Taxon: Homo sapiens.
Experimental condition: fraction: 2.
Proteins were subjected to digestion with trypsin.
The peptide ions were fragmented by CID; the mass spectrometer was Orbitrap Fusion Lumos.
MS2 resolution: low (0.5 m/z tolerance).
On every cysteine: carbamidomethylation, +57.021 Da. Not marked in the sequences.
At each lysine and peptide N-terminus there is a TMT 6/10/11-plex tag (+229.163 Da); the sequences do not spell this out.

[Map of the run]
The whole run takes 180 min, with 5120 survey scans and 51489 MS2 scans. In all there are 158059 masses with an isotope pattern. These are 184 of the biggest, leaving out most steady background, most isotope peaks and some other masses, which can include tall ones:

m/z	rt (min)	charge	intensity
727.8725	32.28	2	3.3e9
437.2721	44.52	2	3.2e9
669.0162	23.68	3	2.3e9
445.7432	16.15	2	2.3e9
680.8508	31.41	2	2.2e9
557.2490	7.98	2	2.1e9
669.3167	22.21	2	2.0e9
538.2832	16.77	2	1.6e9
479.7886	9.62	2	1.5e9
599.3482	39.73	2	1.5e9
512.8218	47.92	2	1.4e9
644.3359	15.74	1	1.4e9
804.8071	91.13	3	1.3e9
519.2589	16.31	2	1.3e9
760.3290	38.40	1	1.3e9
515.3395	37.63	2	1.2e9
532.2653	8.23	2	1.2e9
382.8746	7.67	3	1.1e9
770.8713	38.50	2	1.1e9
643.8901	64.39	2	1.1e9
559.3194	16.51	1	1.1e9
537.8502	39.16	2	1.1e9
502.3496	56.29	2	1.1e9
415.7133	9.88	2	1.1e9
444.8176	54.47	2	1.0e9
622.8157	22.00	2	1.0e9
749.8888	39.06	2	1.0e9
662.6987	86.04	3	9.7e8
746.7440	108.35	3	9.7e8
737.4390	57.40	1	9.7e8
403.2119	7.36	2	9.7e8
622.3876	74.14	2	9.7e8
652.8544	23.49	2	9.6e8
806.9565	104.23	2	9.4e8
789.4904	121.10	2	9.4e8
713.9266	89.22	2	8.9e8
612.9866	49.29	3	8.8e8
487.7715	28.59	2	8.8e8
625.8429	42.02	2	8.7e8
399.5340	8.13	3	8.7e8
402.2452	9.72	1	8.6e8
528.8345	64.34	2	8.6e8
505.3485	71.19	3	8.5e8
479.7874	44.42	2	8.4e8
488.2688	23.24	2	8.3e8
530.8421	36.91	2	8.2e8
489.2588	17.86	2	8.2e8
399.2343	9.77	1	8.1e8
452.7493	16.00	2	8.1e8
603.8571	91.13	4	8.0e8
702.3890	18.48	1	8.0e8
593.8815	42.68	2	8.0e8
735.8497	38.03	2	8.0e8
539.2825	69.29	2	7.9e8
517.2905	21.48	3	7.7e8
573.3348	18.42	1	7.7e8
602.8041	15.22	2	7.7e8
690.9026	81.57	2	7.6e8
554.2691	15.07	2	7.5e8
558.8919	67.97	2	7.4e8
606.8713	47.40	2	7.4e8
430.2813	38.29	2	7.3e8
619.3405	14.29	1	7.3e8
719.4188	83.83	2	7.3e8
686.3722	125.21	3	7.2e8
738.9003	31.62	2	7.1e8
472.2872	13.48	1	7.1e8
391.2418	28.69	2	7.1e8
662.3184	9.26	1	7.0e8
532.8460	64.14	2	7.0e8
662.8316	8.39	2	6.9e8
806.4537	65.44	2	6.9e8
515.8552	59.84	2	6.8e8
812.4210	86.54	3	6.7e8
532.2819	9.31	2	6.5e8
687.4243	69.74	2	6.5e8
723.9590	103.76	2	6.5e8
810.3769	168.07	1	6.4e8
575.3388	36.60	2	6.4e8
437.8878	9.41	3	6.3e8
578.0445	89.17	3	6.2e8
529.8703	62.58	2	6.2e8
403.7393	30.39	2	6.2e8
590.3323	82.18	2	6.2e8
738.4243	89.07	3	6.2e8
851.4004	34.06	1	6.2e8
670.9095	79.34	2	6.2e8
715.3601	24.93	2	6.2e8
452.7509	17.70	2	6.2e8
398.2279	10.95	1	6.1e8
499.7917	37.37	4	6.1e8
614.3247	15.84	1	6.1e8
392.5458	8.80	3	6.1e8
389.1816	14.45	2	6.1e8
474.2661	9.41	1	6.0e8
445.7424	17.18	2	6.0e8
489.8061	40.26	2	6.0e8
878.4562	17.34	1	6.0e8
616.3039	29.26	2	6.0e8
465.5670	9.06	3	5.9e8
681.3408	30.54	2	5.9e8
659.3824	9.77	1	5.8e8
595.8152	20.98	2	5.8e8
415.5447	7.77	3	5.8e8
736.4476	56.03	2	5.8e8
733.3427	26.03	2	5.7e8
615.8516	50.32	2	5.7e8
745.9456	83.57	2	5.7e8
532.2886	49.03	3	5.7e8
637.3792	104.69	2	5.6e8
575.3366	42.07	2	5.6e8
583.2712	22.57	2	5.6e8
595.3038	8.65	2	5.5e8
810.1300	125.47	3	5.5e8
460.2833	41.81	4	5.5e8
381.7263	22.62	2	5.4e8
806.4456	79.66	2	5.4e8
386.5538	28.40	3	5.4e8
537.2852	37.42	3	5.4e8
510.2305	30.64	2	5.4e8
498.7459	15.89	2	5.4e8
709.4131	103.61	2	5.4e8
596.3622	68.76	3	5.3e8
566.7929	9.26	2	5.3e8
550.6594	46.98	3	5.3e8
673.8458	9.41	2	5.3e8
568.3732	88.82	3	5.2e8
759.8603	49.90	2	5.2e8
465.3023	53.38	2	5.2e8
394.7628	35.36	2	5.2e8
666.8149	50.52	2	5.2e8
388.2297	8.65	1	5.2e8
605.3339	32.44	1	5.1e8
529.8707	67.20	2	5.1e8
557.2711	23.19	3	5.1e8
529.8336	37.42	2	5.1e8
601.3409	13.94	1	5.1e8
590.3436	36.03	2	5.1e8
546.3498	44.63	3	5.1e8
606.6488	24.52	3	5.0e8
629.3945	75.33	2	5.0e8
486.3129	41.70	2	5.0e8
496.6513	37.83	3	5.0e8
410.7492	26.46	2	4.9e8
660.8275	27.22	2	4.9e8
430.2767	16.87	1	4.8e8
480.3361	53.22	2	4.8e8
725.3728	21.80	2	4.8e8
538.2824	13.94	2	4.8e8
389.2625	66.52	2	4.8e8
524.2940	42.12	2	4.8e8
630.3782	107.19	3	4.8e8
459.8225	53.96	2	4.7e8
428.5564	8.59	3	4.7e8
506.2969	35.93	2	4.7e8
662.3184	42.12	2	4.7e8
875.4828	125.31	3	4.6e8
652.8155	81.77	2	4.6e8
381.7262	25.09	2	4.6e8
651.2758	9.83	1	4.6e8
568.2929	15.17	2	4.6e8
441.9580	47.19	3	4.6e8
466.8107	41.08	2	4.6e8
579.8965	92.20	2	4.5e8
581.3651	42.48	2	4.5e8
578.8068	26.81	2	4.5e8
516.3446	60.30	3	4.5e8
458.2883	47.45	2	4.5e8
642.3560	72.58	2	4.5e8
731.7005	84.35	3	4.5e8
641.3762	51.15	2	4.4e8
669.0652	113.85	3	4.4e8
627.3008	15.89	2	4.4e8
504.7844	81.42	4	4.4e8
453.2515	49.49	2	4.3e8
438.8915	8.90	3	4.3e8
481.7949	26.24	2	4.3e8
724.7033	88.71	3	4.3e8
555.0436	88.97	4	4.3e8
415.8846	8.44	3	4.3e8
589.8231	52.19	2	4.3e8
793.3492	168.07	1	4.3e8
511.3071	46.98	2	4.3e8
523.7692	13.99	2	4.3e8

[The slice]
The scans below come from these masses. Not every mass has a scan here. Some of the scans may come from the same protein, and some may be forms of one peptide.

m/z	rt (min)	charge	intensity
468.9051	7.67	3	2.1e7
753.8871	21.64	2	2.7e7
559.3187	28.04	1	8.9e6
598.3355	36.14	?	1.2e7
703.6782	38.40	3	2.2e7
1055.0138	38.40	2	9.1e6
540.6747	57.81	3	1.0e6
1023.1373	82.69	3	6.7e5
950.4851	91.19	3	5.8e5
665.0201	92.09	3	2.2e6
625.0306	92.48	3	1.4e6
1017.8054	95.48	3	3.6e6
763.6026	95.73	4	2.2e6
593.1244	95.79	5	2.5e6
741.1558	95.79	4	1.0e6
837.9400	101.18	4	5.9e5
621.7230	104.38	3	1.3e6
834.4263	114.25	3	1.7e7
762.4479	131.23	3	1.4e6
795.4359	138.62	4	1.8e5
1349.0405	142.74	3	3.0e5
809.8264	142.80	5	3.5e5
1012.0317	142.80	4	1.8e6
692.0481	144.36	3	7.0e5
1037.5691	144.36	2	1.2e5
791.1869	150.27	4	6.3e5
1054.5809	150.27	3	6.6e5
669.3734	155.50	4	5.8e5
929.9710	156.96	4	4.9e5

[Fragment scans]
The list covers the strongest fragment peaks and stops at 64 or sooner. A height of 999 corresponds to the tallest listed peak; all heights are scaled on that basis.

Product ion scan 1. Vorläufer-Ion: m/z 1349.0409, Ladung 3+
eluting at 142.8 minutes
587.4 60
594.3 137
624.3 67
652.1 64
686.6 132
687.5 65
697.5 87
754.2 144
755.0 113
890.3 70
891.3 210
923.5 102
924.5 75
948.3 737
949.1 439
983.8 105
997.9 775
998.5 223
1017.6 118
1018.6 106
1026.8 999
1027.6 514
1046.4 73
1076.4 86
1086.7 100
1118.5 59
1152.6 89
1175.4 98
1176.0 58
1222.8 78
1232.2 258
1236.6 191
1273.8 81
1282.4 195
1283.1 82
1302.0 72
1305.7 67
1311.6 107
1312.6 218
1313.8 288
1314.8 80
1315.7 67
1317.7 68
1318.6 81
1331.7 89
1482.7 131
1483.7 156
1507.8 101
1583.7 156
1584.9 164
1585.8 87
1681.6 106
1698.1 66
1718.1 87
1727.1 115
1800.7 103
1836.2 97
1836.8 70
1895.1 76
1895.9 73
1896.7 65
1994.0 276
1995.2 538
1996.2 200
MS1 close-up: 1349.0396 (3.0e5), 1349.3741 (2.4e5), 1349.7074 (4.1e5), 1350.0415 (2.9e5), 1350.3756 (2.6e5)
Peptide: KVPGFVCFISADDVPGSNITGICNDETVFAK
Match confidence: near certain, 99%
Peak assignments: 1026.8 y17^2, 997.9 b14^2, 948.3 b13^2, 1994.0 b14, 1312.6 y9, 1282.4 b20^2, 1584.9 y12 isotope, 1583.7 y12, 754.2 b9^2, 594.3 y3, 686.6 b2, 1482.7 y11, 1017.6 y17-H2O^2, 923.5 y6, 1086.7 b6, 1175.4 b18^2, 1152.6 y8, 697.5 b8^2, 1076.4 y18^2, 1222.8 b19-H2O^2, 1895.1 b13, 924.5 y6 isotope, 1895.9 b13 isotope, 1046.4 b15^2, 890.3 b12^2, 1317.7 y23-H2O^2, 687.5 b2 isotope, 587.4 b1

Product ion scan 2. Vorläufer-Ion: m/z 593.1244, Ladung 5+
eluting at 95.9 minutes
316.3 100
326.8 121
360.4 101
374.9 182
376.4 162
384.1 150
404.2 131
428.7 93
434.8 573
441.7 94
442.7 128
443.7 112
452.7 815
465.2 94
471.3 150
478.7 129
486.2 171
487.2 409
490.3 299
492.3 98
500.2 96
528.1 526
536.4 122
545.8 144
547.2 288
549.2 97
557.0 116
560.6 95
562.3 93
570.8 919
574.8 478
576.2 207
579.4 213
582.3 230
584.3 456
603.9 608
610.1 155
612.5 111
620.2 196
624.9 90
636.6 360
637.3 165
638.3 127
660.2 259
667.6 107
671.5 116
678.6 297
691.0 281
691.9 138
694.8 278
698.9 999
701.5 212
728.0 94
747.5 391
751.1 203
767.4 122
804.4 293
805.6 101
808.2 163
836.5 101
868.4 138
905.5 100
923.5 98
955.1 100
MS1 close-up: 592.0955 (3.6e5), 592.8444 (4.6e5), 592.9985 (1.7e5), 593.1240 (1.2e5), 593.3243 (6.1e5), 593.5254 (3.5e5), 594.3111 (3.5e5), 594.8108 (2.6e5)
Peptide: DKVTCVGHIIGAVVADTPEHTQR
Match confidence: near certain, 98%
Peak assignments: 698.9 b16^3, 570.8 b12^3, 603.9 b13^3, 434.8 y7^2, 747.5 y14^2, 678.6 b8^2, 691.0 y13^2, 610.1 b7^2, 868.4 y7, 404.2 y3, 767.4 y6

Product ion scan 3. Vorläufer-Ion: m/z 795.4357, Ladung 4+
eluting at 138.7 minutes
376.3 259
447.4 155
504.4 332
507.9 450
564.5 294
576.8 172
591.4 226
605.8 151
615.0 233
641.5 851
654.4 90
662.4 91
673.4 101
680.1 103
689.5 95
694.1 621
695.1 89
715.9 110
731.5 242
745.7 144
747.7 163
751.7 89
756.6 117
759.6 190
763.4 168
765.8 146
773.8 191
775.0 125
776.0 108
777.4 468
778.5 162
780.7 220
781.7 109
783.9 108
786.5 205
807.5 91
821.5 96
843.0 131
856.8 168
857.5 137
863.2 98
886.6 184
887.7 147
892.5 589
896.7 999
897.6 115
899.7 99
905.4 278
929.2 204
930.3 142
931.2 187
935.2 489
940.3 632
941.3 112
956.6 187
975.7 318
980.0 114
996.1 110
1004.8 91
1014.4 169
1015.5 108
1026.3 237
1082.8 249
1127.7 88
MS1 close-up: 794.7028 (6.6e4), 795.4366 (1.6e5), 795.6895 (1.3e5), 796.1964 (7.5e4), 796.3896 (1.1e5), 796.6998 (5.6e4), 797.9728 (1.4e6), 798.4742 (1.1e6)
Peptide: SVASVGGNIITASPISDLNPVFM[+15.9949]ASGAK isolated at M+1
Match confidence: very likely, 90%
Next best: SVASVGGNIITASPISDLNP[+15.9949]VFMASGAK isolated at M+1 (long shot, 5%)
Peak assignments (top candidate): 896.7 y15^2, 940.3 y16^2, 694.1 b13^2, 507.9 b9^2, 504.4 y3, 975.7 y17^2, 376.3 y1, 1082.8 y19^2, 1026.3 y18^2, 591.4 y4, 956.6 y7 or b18^2, 447.4 y2, 673.4 b5, 662.4 y5, 1127.7 b10

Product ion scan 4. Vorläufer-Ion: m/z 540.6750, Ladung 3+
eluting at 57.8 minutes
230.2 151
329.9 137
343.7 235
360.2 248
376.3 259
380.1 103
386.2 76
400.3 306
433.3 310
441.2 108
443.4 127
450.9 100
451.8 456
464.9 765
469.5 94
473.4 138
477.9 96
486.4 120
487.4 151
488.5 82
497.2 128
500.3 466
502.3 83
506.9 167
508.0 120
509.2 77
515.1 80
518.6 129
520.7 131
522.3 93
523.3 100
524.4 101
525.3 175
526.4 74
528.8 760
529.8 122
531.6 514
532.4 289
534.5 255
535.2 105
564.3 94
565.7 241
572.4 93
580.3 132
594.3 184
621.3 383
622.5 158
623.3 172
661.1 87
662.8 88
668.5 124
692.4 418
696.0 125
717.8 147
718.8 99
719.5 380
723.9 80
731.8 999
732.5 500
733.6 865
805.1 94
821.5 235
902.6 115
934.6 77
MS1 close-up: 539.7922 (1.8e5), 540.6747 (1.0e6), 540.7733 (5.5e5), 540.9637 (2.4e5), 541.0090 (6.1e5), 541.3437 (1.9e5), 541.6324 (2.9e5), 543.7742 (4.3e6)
Peptide: KVLEAGMGK
Match confidence: near certain, 99%
Peak assignments: 464.9 b4^2, 528.8 b6^2, 500.3 b5^2, 692.4 y5, 621.3 y4, 433.3 y2, 400.3 b3^2, 376.3 y1, 821.5 y6, 343.7 b2^2, 594.3 b7^2, 622.5 y4 isotope, 668.5 b2-H2O, 564.3 y3, 934.6 y7

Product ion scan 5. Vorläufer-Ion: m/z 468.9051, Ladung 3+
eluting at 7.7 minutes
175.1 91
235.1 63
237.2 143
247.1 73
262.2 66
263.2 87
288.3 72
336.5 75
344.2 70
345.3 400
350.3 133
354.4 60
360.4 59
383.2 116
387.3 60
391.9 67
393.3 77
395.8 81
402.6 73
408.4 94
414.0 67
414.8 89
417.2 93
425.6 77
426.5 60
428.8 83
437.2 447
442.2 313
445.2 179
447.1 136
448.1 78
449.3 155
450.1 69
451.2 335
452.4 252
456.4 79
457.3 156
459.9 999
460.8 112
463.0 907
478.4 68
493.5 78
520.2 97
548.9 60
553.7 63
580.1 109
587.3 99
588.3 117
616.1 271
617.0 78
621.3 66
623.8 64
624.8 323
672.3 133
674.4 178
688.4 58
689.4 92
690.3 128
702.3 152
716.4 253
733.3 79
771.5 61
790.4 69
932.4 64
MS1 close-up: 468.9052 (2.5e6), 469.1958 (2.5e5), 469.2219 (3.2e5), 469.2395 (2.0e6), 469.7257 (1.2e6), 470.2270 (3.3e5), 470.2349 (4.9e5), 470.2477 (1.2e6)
Peptide: NENESEAARR
Match confidence: very likely, 95%
Peak assignments: 463.0 precursor-H2O^3, 345.3 y6^2, 616.1 b9^2, 716.4 b4, 445.2 a2, 237.2 y4^2 or b2^2, 672.3 y6-NH3, 587.3 b3, 689.4 y6, 175.1 y1, 344.2 b1

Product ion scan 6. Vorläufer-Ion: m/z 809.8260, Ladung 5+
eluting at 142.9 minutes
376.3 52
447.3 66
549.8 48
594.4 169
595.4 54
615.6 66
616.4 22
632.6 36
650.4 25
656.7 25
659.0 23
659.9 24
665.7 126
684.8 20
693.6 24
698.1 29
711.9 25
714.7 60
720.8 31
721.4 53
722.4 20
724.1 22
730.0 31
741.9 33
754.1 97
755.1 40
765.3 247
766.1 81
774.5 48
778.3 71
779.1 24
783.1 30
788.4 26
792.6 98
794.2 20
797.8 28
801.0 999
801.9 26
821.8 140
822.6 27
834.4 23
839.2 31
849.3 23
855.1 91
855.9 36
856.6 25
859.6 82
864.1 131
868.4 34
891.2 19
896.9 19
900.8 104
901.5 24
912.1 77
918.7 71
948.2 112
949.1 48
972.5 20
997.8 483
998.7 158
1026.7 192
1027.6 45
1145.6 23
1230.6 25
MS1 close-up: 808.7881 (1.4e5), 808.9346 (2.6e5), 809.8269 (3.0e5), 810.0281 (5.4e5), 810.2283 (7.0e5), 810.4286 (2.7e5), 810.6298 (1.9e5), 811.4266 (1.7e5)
The same neutral mass as scan 1, at another charge and at about the same time. Shared peaks include scan 1's b9^2, b13^2, b14^2, y3 and y17^2.
Peptide: KVPGFVCFISADDVPGSNITGICNDETVFAK
Match confidence: near certain, 98%
Peak assignments: 997.8 b14^2, 1026.7 y17^2, 594.4 y3, 948.2 b13^2, 792.6 y12^2, 754.1 b9^2, 447.3 y2, 595.4 y3 isotope, 376.3 y1, 693.6 y4

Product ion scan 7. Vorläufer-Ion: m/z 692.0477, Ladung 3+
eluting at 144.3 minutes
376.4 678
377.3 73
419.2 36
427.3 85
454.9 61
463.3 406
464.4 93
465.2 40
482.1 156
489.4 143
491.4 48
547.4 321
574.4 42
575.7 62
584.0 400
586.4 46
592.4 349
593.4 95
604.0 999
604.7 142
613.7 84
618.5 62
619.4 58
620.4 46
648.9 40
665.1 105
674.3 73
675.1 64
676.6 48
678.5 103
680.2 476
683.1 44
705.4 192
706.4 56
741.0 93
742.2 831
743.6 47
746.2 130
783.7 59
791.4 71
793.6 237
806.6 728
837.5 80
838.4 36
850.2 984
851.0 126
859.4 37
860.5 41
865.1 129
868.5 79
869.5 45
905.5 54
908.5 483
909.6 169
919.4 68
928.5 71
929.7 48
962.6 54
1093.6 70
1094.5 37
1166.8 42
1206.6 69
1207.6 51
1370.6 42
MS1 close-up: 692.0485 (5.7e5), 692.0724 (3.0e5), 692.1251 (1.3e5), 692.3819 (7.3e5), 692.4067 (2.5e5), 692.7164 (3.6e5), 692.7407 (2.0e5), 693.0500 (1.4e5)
Peptide: FSLDAAAGMLYLESK
Match confidence: near certain, 99%
Peak assignments: 604.0 b10^2, 850.2 b14^2, 742.2 b12^2, 806.6 b13^2, 376.4 y1, 463.3 y2, 592.4 y3, 547.4 b9^2, 705.4 y4, 482.1 b8^2, 593.4 y3 isotope, 464.4 y2 isotope, 868.5 y5, 377.3 b1, 1093.6 b9, 1206.6 b10, 706.4 y4 isotope, 962.6 b8, 905.5 b7, 1207.6 b10 isotope, 491.4 y6^2, 869.5 y5 isotope, 574.4 y3-H2O, 1094.5 b9 isotope

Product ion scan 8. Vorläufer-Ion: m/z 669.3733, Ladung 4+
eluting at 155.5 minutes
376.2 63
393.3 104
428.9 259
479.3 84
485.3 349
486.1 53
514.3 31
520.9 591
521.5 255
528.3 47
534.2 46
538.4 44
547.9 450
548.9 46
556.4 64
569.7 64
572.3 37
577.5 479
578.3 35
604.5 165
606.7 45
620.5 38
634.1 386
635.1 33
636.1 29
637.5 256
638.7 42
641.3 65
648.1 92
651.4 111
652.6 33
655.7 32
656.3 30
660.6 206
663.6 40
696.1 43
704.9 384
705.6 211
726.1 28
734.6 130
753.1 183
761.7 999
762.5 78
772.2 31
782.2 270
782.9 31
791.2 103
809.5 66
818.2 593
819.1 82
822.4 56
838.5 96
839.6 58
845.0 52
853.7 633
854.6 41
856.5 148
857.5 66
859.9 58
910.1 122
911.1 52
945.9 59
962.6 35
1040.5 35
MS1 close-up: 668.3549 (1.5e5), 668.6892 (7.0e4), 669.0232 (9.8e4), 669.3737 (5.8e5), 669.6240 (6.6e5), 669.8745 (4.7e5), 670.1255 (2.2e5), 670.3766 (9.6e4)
Peptide: GQIQEAIALINSLHPELLDTNR
Match confidence: near certain, 99%
Peak assignments: 761.7 y13^2, 853.7 y15^2, 818.2 y14^2, 520.9 b8^2, 577.5 b9^2, 547.9 y9^2, 634.1 b10^2, 704.9 y12^2, 485.3 b7^2, 782.2 b13-H2O^2, 428.9 b6^2, 604.5 y10^2, 856.5 b6, 734.6 b12^2, 910.1 y16^2, 393.3 b5^2, 791.2 b13^2, 838.5 b6-H2O, 648.1 y11^2, 479.3 y8^2, 857.5 b6 isotope, 839.6 b6-H2O isotope, 528.3 b3, 1040.5 b8, 656.3 b4

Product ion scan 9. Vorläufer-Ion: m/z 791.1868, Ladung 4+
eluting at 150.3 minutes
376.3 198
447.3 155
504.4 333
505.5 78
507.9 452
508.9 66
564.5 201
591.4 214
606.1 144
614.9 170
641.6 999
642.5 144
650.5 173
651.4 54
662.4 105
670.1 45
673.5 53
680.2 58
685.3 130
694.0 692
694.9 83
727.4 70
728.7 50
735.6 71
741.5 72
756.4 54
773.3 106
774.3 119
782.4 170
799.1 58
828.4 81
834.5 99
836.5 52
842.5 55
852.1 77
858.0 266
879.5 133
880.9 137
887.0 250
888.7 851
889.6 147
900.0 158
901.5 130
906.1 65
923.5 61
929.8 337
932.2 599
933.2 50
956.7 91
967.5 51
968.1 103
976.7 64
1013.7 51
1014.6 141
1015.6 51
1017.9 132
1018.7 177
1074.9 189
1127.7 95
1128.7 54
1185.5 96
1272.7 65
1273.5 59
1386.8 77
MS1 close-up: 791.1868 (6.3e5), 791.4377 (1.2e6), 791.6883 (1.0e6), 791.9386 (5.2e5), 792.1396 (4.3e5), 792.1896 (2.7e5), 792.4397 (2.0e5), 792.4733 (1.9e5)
Peptide: SVASVGGNIITASPISDLNPVFMASGAK
Match confidence: very likely, 90%
Peak assignments: 888.7 y15^2, 694.0 b13^2, 932.2 y16^2, 507.9 b9^2, 504.4 y3, 591.4 y4, 564.5 b10^2, 376.3 y1, 1074.9 y19^2, 650.5 b12^2, 614.9 b11^2, 900.0 b17^2, 447.3 y2, 1014.6 b9, 879.5 y15-H2O^2, 1017.9 y18^2, 901.5 b8, 662.4 y5, 1185.5 b22^2, 1127.7 b10, 956.7 b18^2, 505.5 y3 isotope, 1386.8 b13, 799.1 b15^2, 842.5 b16^2, 1128.7 b10 isotope, 673.5 b5, 1015.6 b9 isotope, 1013.7 b19^2, 967.5 y17^2

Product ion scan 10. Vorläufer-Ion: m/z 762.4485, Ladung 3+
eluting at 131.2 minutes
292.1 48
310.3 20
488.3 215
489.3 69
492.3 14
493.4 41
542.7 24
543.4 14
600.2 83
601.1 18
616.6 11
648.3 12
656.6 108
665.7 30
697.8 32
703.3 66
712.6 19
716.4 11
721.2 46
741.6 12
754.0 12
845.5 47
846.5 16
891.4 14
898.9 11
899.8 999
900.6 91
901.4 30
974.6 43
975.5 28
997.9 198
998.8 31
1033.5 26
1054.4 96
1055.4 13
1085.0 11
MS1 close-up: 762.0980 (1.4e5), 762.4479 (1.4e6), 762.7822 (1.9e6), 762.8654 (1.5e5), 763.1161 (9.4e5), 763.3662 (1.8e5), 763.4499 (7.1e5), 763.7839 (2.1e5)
Peptide: GSQIISGIVNLEKPVIC
Match confidence: very likely, 90%
Peak assignments: 899.8 b13^2, 488.3 y4, 997.9 b15^2, 656.6 b11^2, 1054.4 b16^2, 600.2 b10^2, 489.3 y4 isotope, 292.1 y2, 845.5 y5, 721.2 b12^2, 974.6 y6, 493.4 b8^2, 975.5 y6 isotope, 542.7 b9^2, 846.5 y5 isotope

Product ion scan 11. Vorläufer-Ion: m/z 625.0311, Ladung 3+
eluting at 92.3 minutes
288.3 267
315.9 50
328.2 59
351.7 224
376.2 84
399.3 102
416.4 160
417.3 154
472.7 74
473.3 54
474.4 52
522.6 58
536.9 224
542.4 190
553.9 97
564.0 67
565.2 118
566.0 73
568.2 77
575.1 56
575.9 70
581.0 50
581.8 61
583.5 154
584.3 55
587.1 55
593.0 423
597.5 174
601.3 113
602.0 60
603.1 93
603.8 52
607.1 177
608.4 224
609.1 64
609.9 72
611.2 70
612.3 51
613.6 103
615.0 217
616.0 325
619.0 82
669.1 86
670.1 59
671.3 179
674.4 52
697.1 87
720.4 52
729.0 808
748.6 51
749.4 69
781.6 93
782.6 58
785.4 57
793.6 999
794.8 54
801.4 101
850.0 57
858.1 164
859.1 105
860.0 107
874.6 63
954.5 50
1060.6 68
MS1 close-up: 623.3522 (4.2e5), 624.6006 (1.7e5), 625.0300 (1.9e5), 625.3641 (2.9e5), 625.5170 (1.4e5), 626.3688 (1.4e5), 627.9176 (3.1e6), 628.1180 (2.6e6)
Peptide: KDEIQGVIDEIR
Match confidence: near certain, 99%
Peak assignments: 793.6 b10^2, 729.0 b9^2, 288.3 y2, 536.9 b5^2, 351.7 b2^2, 615.0 b7^2, 671.3 b8^2, 416.4 b3^2, 399.3 y3-H2O, 801.4 y7, 619.0 precursor-H2O^3, 850.0 b11^2

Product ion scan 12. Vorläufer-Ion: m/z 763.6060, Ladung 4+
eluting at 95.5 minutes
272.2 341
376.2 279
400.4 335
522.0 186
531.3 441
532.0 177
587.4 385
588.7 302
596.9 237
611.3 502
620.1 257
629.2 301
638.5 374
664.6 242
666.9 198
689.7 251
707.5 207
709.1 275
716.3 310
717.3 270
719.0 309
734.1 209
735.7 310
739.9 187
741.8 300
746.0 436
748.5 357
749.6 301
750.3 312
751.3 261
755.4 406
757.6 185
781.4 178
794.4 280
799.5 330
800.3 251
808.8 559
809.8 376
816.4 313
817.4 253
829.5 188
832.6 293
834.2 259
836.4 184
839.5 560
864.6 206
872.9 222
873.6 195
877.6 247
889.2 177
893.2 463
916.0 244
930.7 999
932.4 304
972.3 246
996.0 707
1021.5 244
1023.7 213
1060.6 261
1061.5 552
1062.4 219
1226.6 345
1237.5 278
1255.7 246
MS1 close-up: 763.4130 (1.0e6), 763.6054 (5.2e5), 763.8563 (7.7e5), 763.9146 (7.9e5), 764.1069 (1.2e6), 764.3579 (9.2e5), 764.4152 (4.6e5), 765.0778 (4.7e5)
Peptide: EVEETDEMDQVELVDFDPNQERR
Match confidence: near certain, 99%
Peak assignments: 930.7 y15^2, 996.0 y16^2 or b15^2, 808.8 y13^2, 1061.5 y8 or b7, 531.3 y8^2 or b7^2, 746.0 y18^3, 587.4 b3, 638.5 y10^2, 400.4 y6^2, 799.5 y6, 716.3 b4, 932.4 b6, 832.6 b12^2, 1060.6 y17^2 or b16-H2O^2, 664.6 y16^3, 872.9 y14^2, 707.5 y17^3, 781.4 y6-H2O, 889.2 b13^2

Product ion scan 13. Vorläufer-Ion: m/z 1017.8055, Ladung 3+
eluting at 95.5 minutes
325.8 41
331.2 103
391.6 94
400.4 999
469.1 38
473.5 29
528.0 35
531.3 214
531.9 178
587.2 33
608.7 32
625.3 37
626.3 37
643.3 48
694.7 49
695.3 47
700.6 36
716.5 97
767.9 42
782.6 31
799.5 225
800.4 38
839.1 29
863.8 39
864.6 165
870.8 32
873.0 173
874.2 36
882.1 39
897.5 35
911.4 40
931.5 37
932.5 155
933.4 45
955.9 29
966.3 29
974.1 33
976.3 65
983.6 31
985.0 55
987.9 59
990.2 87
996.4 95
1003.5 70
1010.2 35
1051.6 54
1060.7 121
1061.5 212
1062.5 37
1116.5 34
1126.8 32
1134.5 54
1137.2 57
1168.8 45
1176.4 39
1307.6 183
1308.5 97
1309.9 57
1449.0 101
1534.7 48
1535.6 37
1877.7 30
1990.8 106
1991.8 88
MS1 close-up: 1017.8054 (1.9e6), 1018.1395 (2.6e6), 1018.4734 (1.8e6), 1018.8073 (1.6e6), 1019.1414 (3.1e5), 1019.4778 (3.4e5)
Same neutral mass as scan 12, at another charge and at about the same time. The peaks in common include scan 12's b3, b4, b6, y6, y6^2 and y14^2.
Peptide: EVEETDEMDQVELVDFDPNQERR
Match confidence: near certain, 99%
Peak assignments: 400.4 y6^2, 799.5 y6, 531.3 y8^2 or b7^2, 1061.5 y8 or b7, 1307.6 b9, 873.0 y14^2, 932.5 b6, 1060.7 y17^2 or b16-H2O^2, 1990.8 b15 or y16, 331.2 y2, 1308.5 b9 isotope, 716.5 b4, 996.4 y16^2 or b15^2, 1051.6 y17-H2O^2, 694.7 y11^2, 1534.7 b11, 933.4 b6 isotope, 1168.8 y19^2, 767.9 b11^2, 1176.4 y9, 800.4 y6 isotope, 1535.6 b11 isotope, 897.5 y7-NH3, 587.2 b3

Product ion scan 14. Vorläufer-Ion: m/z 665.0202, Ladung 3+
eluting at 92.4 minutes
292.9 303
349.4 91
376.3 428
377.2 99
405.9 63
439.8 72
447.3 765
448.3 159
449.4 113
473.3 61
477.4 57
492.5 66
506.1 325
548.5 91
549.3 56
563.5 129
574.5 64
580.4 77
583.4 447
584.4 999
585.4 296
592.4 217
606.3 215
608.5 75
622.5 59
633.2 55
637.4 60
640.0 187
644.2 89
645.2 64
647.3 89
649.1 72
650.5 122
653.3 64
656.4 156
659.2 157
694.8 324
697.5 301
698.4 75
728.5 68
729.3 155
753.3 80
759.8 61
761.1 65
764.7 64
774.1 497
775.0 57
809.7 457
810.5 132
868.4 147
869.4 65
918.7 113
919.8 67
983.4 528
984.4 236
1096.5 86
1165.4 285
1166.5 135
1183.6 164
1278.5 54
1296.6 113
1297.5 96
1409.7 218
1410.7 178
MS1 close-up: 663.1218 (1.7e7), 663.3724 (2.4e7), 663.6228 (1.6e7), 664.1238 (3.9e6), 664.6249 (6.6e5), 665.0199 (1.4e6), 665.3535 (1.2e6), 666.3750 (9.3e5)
Peptide: CTDFDDISLLHAK
Match confidence: near certain, 99%
Peak assignments: 584.4 y3, 447.3 y2, 983.4 b6, 774.1 b11^2, 809.7 b12^2, 583.4 b8-H2O^2, 376.3 y1, 506.1 y7^2, 694.8 y10^2, 292.9 y3^2, 697.5 y4, 585.4 y3 isotope, 984.4 b6 isotope, 1409.7 b10, 592.4 b8^2, 606.3 b3, 640.0 b9-H2O^2, 1410.7 b10 isotope, 1183.6 b8, 448.3 y2 isotope, 659.2 precursor-H2O^3, 868.4 b5, 810.5 y5, 563.5 y8^2, 1296.6 b9, 377.2 y1 isotope, 1297.5 b9 isotope, 349.4 y4^2, 1096.5 b7, 753.3 b4, 698.4 y4 isotope, 649.1 b9^2, 492.5 b6^2, 869.4 b5 isotope, 405.9 y5^2, 473.3 b2-H2O, 1278.5 b9-H2O

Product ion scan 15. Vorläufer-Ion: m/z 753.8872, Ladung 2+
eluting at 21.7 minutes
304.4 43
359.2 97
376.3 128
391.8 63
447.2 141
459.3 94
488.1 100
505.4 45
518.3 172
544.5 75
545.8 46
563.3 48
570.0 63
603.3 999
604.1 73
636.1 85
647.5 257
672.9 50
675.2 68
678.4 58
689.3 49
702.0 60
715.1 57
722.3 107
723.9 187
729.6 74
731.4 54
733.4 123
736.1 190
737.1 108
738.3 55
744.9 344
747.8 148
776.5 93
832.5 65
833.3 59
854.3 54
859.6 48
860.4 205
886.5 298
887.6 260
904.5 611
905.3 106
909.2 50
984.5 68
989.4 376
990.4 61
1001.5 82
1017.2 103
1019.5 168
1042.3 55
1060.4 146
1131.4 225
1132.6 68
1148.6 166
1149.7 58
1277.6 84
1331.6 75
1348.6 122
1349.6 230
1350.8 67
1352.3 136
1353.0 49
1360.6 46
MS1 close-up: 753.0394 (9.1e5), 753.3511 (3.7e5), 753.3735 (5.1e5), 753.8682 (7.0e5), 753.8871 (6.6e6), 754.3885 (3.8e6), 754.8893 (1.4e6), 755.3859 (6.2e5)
Peptide: EEDQEEAAK
Match confidence: near certain, 99%
Peak assignments: 603.3 b3, 904.5 y6, 989.4 b6, 744.9 precursor-H2O^2, 886.5 y6-H2O, 647.5 y4, 1131.4 b8, 860.4 b5, 518.3 y3, 1019.5 y7, 1148.6 y8, 1060.4 b7, 447.2 y2, 376.3 y1, 905.3 y6 isotope, 488.1 b2, 359.2 b1, 776.5 y5, 1001.5 y7-H2O, 604.1 b3 isotope, 1132.6 b8 isotope, 990.4 b6 isotope, 1149.7 y8 isotope, 1042.3 b7-H2O, 731.4 b4

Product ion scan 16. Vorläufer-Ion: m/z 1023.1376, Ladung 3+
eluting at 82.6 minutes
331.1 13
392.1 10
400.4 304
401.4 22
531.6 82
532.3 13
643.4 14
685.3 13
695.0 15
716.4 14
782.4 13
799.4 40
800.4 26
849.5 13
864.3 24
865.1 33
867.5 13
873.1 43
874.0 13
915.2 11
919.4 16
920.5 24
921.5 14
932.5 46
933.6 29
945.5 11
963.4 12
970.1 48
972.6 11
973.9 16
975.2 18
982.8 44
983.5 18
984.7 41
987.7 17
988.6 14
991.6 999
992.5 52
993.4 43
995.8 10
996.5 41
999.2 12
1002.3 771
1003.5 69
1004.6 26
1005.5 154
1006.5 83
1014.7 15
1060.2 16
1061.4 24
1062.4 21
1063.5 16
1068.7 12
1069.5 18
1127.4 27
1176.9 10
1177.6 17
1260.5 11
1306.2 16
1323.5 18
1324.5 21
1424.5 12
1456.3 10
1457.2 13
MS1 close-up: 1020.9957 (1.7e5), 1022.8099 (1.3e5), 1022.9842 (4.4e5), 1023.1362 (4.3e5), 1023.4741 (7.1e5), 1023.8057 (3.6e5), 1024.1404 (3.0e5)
Against scan 12, the neutral mass is about 16.00 Da heavier. Shared peaks include that scan's b6, y6^2 and y14^2.
Peptide: EVEETDEM[+15.9949]DQVELVDFDPNQERR
Match confidence: very likely, 90%
Peak assignments: 400.4 y6^2, 531.6 y8^2 or b7^2, 932.5 b6, 873.1 y14^2, 933.6 b6 isotope

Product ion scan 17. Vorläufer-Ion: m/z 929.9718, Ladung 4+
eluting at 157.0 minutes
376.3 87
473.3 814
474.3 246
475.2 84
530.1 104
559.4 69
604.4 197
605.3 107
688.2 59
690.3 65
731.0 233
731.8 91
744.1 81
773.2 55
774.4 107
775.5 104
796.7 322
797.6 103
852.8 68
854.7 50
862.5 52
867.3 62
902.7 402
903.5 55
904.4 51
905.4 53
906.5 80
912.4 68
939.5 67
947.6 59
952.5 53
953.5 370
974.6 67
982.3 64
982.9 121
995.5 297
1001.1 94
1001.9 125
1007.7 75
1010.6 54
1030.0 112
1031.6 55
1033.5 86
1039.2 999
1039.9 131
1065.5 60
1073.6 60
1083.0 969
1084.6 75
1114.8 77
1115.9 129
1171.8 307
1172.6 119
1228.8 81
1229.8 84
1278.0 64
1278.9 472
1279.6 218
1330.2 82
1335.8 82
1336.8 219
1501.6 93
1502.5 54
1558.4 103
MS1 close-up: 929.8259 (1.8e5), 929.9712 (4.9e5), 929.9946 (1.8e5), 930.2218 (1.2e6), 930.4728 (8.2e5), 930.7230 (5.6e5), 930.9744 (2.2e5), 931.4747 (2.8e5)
Peptide: EDQQDEEKMPDPLDVIDVDWSGLMPK
Match confidence: near certain, 99%
Peak assignments: 1039.2 y23^3, 473.3 y2, 902.7 b11^2, 796.7 b9^2, 731.0 b8^2, 604.4 y3, 774.4 y5, 1558.4 y23^2, 376.3 y1, 1335.8 b19^2, 1228.8 b17^2, 1007.7 b13^2, 852.8 y13^2, 974.6 b6

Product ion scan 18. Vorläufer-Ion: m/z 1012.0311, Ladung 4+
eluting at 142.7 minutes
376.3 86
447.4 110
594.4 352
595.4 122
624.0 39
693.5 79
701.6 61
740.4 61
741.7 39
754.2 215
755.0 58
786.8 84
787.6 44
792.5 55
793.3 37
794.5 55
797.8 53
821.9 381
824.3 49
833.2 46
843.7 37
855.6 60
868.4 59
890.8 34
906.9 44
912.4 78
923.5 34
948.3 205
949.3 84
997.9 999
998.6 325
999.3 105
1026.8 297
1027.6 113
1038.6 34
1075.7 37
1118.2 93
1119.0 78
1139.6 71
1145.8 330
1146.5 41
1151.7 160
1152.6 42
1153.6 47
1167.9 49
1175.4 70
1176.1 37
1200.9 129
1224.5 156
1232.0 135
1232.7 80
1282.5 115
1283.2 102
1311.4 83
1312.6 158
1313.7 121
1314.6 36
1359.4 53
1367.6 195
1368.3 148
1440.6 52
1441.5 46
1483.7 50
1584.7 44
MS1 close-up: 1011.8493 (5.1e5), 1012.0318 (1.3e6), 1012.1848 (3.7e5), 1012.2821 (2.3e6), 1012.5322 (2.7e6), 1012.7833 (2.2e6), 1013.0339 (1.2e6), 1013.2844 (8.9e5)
The same neutral mass as scan 6, in a different charge state and at about the same time. Shared peaks include scan 6's b13^2, b14^2, y1, y2, y3, y4, y12^2 and y17^2.
Peptide: KVPGFVCFISADDVPGSNITGICNDETVFAK
Match confidence: near certain, 99%
Peak assignments: 997.9 b14^2, 594.4 y3, 1026.8 y17^2, 754.2 b9^2, 948.3 b13^2, 1367.6 b22^2, 1312.6 y9, 1232.0 b19^2, 595.4 y3 isotope, 1313.7 y9 isotope, 1282.5 b20^2, 447.4 y2, 1118.2 b17^2, 376.3 y1, 693.5 y4, 1175.4 b18^2, 792.5 y12^2, 794.5 y5, 833.2 b11^2, 624.0 b7^2, 923.5 y6, 1038.6 y7

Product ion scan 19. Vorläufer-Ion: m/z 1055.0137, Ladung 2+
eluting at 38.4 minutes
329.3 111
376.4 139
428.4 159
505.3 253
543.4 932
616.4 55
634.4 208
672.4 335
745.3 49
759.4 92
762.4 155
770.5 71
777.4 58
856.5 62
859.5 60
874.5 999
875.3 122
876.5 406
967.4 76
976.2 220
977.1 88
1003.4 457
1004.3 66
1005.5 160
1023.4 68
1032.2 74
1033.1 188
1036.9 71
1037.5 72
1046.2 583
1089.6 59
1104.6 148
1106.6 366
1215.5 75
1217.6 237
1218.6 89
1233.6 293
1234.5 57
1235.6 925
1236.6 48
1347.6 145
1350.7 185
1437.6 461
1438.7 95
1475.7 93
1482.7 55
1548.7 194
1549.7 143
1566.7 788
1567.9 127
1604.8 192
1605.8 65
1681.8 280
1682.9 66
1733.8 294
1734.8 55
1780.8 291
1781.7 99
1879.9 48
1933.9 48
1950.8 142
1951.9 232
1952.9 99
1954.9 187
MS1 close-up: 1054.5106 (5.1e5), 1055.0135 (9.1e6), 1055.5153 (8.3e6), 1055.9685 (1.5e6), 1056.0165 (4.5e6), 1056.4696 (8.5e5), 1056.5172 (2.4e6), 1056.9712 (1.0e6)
Peptide: VVDESDETENQEEK
Match confidence: near certain, 99%
Peak assignments: 874.5 b6, 543.4 b3, 1235.6 y8, 1566.7 y11, 1046.2 precursor-H2O^2, 1437.6 y10, 1003.4 b7, 876.5 y5, 1106.6 y7, 672.4 b4, 1733.8 b13, 1233.6 b9, 1780.8 y13, 1681.8 y12, 505.3 y2, 1217.6 y8-H2O, 634.4 y3, 1548.7 y11-H2O, 1604.8 b12, 1350.7 y9, 1005.5 y6, 428.4 b2, 762.4 y4, 1104.6 b8, 1347.6 b10, 376.4 y1, 1567.9 y11 isotope, 875.3 b6 isotope, 329.3 b1, 1781.7 y13 isotope, 1438.7 y10 isotope, 1475.7 b11, 759.4 b5, 1215.5 b9-H2O, 1682.9 y12 isotope, 1004.3 b7 isotope, 1605.8 b12 isotope, 856.5 b6-H2O, 859.5 y5-NH3, 1089.6 y7-NH3, 1234.5 b9 isotope, 616.4 y3-H2O, 1734.8 b13 isotope, 745.3 y4-NH3, 1236.6 y8 isotope

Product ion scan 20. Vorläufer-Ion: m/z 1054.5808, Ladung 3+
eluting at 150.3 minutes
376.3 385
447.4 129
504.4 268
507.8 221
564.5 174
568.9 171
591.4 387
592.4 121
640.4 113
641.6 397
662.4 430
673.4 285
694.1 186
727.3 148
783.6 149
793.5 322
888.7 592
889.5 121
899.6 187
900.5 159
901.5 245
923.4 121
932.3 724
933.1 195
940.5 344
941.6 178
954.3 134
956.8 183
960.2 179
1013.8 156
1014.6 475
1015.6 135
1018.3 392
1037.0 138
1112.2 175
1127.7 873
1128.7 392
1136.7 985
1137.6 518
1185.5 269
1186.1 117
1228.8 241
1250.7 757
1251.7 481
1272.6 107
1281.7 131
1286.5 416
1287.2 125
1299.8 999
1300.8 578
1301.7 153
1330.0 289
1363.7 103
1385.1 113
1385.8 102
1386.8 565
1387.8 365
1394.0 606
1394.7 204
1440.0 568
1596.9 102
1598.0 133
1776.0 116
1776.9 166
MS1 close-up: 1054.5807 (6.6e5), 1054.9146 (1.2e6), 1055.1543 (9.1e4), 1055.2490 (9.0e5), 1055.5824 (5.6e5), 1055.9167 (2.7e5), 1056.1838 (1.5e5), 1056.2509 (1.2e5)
The same neutral mass as scan 9, at another charge and at about the same time. Shared peaks include that scan's y1, y2, y3, y4, y5, y15^2, y16^2 and y18^2.
Peptide: SVASVGGNIITASPISDLNPVFMASGAK
Match confidence: near certain, 99%
Peak assignments: 1299.8 b12, 1136.7 y9, 1127.7 b10, 1250.7 y10, 932.3 y16^2, 1394.0 b27^2, 888.7 y15^2, 1300.8 b12 isotope, 1386.8 b13, 1137.6 y9 isotope, 1251.7 y10 isotope, 1014.6 b9, 662.4 y5, 1286.5 b24^2, 1018.3 y18^2, 1128.7 b10 isotope, 591.4 y4, 376.3 y1, 1387.8 b13 isotope, 940.5 y7, 793.5 y6, 1330.0 b25^2, 673.4 b5, 1185.5 b22^2, 504.4 y3, 901.5 b8, 1228.8 b11, 694.1 b13^2, 956.8 b18^2, 941.6 y7 isotope, 564.5 b10^2, 568.9 y9^2, 1013.8 b19^2, 783.6 y13^2, 1015.6 b9 isotope, 1281.7 b12-H2O, 447.4 y2, 592.4 y4 isotope, 1776.0 y15, 1363.7 y11, 1596.9 b15

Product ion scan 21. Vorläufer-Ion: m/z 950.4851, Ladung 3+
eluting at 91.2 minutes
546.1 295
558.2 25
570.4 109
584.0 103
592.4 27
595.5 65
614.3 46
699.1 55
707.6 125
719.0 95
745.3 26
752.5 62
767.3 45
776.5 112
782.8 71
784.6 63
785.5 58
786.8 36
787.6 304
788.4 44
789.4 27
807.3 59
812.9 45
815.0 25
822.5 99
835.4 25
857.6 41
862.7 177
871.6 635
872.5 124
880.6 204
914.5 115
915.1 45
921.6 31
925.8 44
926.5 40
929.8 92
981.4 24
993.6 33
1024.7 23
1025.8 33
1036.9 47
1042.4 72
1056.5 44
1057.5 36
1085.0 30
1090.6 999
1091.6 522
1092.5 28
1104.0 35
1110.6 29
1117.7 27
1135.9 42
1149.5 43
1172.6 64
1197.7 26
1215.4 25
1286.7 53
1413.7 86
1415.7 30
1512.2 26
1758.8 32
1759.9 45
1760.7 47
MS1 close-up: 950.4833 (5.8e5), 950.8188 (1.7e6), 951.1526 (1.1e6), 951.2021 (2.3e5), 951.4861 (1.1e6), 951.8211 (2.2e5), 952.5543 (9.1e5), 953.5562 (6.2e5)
Peptide: LNIPDTATETQCSVPIQCTDK
Match confidence: near certain, 99%
Peak assignments: 1090.6 y7, 871.6 b14-H2O^2, 1091.6 y7 isotope, 787.6 b12^2, 546.1 y7^2, 880.6 y5 or b14^2, 707.6 b11^2, 570.4 b3, 719.0 y10^2, 1413.7 b11, 595.5 y8^2, 752.5 y4, 1759.9 b14, 993.6 y6, 592.4 y3

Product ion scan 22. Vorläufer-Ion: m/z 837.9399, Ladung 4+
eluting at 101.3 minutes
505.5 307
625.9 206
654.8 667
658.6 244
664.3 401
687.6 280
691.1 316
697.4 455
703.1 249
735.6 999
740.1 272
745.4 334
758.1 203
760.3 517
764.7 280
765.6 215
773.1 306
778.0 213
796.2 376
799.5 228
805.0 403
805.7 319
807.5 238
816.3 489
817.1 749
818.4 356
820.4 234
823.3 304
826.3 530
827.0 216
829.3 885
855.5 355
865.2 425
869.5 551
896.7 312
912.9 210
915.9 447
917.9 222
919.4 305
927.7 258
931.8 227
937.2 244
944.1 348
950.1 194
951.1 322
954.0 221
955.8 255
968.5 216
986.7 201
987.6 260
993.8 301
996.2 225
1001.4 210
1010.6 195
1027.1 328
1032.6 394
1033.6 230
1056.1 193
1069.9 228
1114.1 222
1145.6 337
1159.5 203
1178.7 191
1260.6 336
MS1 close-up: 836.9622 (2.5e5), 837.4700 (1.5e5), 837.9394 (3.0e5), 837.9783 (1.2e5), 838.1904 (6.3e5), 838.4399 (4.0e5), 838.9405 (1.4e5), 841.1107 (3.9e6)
Peptide: RPGTSPALLQGTAEEDHVDLSLSCTLVPR
Match confidence: near certain, 99%
Peak assignments: 735.6 b19^3, 869.5 b15^2, 697.4 b18^3, 805.0 b14^2, 664.3 b17^3, 1032.6 y9, 1145.6 y10, 1260.6 y11, 745.4 y6, 896.7 b7, 505.5 b8^2, 993.8 b26^3, 807.5 b6-H2O, 1033.6 y9 isotope, 1114.1 y20^2, 625.9 b10^2, 1159.5 b20^2, 986.7 b17-H2O^2

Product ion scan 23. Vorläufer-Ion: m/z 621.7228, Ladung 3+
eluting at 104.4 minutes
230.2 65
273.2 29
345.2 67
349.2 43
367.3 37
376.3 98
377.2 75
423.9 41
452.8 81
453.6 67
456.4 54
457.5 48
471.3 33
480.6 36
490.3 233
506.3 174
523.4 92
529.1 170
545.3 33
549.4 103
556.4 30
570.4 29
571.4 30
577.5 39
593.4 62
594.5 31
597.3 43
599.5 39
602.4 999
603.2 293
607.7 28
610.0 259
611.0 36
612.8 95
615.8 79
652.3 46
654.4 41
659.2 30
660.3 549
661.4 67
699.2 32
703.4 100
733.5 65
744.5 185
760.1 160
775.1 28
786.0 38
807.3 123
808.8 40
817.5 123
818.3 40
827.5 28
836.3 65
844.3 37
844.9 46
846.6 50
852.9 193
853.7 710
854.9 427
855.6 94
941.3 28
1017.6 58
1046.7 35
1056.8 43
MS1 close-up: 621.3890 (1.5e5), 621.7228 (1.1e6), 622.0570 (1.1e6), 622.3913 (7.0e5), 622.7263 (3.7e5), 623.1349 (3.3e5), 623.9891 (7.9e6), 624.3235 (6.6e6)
Peptide: DLSDFPLIKK
Match confidence: near certain, 99%
Peak assignments: 602.4 y6^2, 660.3 b4, 744.5 b9^2, 529.1 y5^2, 760.1 y9^2, 807.3 b5, 703.4 y8^2, 376.3 y1, 452.8 b6^2, 661.4 b4 isotope, 345.2 b1, 733.5 y2, 1017.6 b7, 846.6 y3, 1056.8 y5, 545.3 b3

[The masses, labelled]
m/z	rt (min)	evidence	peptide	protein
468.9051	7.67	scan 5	NENESEAARR	VPS4A
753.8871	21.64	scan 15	EEDQEEAAK	RRS1
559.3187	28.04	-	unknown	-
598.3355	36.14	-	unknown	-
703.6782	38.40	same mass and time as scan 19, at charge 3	VVDESDETENQEEK	WDHD1
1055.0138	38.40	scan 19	VVDESDETENQEEK	WDHD1
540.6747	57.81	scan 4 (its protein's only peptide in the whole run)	KVLEAGMGK	HDAC6 (rests on one peptide)
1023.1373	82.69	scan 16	EVEETDEM[+15.9949]DQVELVDFDPNQERR	DNAJA1
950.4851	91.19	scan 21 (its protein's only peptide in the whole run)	LNIPDTATETQCSVPIQCTDK	TANK (rests on one peptide)
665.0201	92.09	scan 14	CTDFDDISLLHAK	MSH3
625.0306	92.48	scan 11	KDEIQGVIDEIR	MSH3
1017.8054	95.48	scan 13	EVEETDEMDQVELVDFDPNQERR	DNAJA1
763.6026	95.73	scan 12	EVEETDEMDQVELVDFDPNQERR	DNAJA1
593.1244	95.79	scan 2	DKVTCVGHIIGAVVADTPEHTQR	XDH
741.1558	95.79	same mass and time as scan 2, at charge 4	DKVTCVGHIIGAVVADTPEHTQR	XDH
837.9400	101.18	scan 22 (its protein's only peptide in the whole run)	RPGTSPALLQGTAEEDHVDLSLSCTLVPR	CDKN1A (rests on one peptide)
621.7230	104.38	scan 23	DLSDFPLIKK	MSH3
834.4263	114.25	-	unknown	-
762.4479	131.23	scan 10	GSQIISGIVNLEKPVIC	MSH3
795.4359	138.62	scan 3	SVASVGGNIITASPISDLNPVFM[+15.9949]ASGAK isolated at M+1 (site uncertain)	XDH
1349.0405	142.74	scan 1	KVPGFVCFISADDVPGSNITGICNDETVFAK	XDH
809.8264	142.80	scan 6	KVPGFVCFISADDVPGSNITGICNDETVFAK	XDH
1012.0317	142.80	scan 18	KVPGFVCFISADDVPGSNITGICNDETVFAK	XDH
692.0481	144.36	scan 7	FSLDAAAGMLYLESK	FER
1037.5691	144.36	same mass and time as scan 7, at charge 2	FSLDAAAGMLYLESK	FER
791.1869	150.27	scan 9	SVASVGGNIITASPISDLNPVFMASGAK	XDH
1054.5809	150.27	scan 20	SVASVGGNIITASPISDLNPVFMASGAK	XDH
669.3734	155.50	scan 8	GQIQEAIALINSLHPELLDTNR	GID8
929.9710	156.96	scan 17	EDQQDEEKMPDPLDVIDVDWSGLMPK	ZC3H13

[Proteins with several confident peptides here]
- Scans 1, 2, 3, 6, 9, 18 and 20: 3 peptides of Xanthine dehydrogenase/oxidase (XDH, P47989). These scans cover residues 344-371 and 628-681 of its 1333 residues.
- Scans 10, 11, 14 and 23: 4 peptides of DNA mismatch repair protein Msh3 (MSH3, P20585). These scans cover residues 166-178, 485-501, 705-714 and 716-727 of its 1137 residues.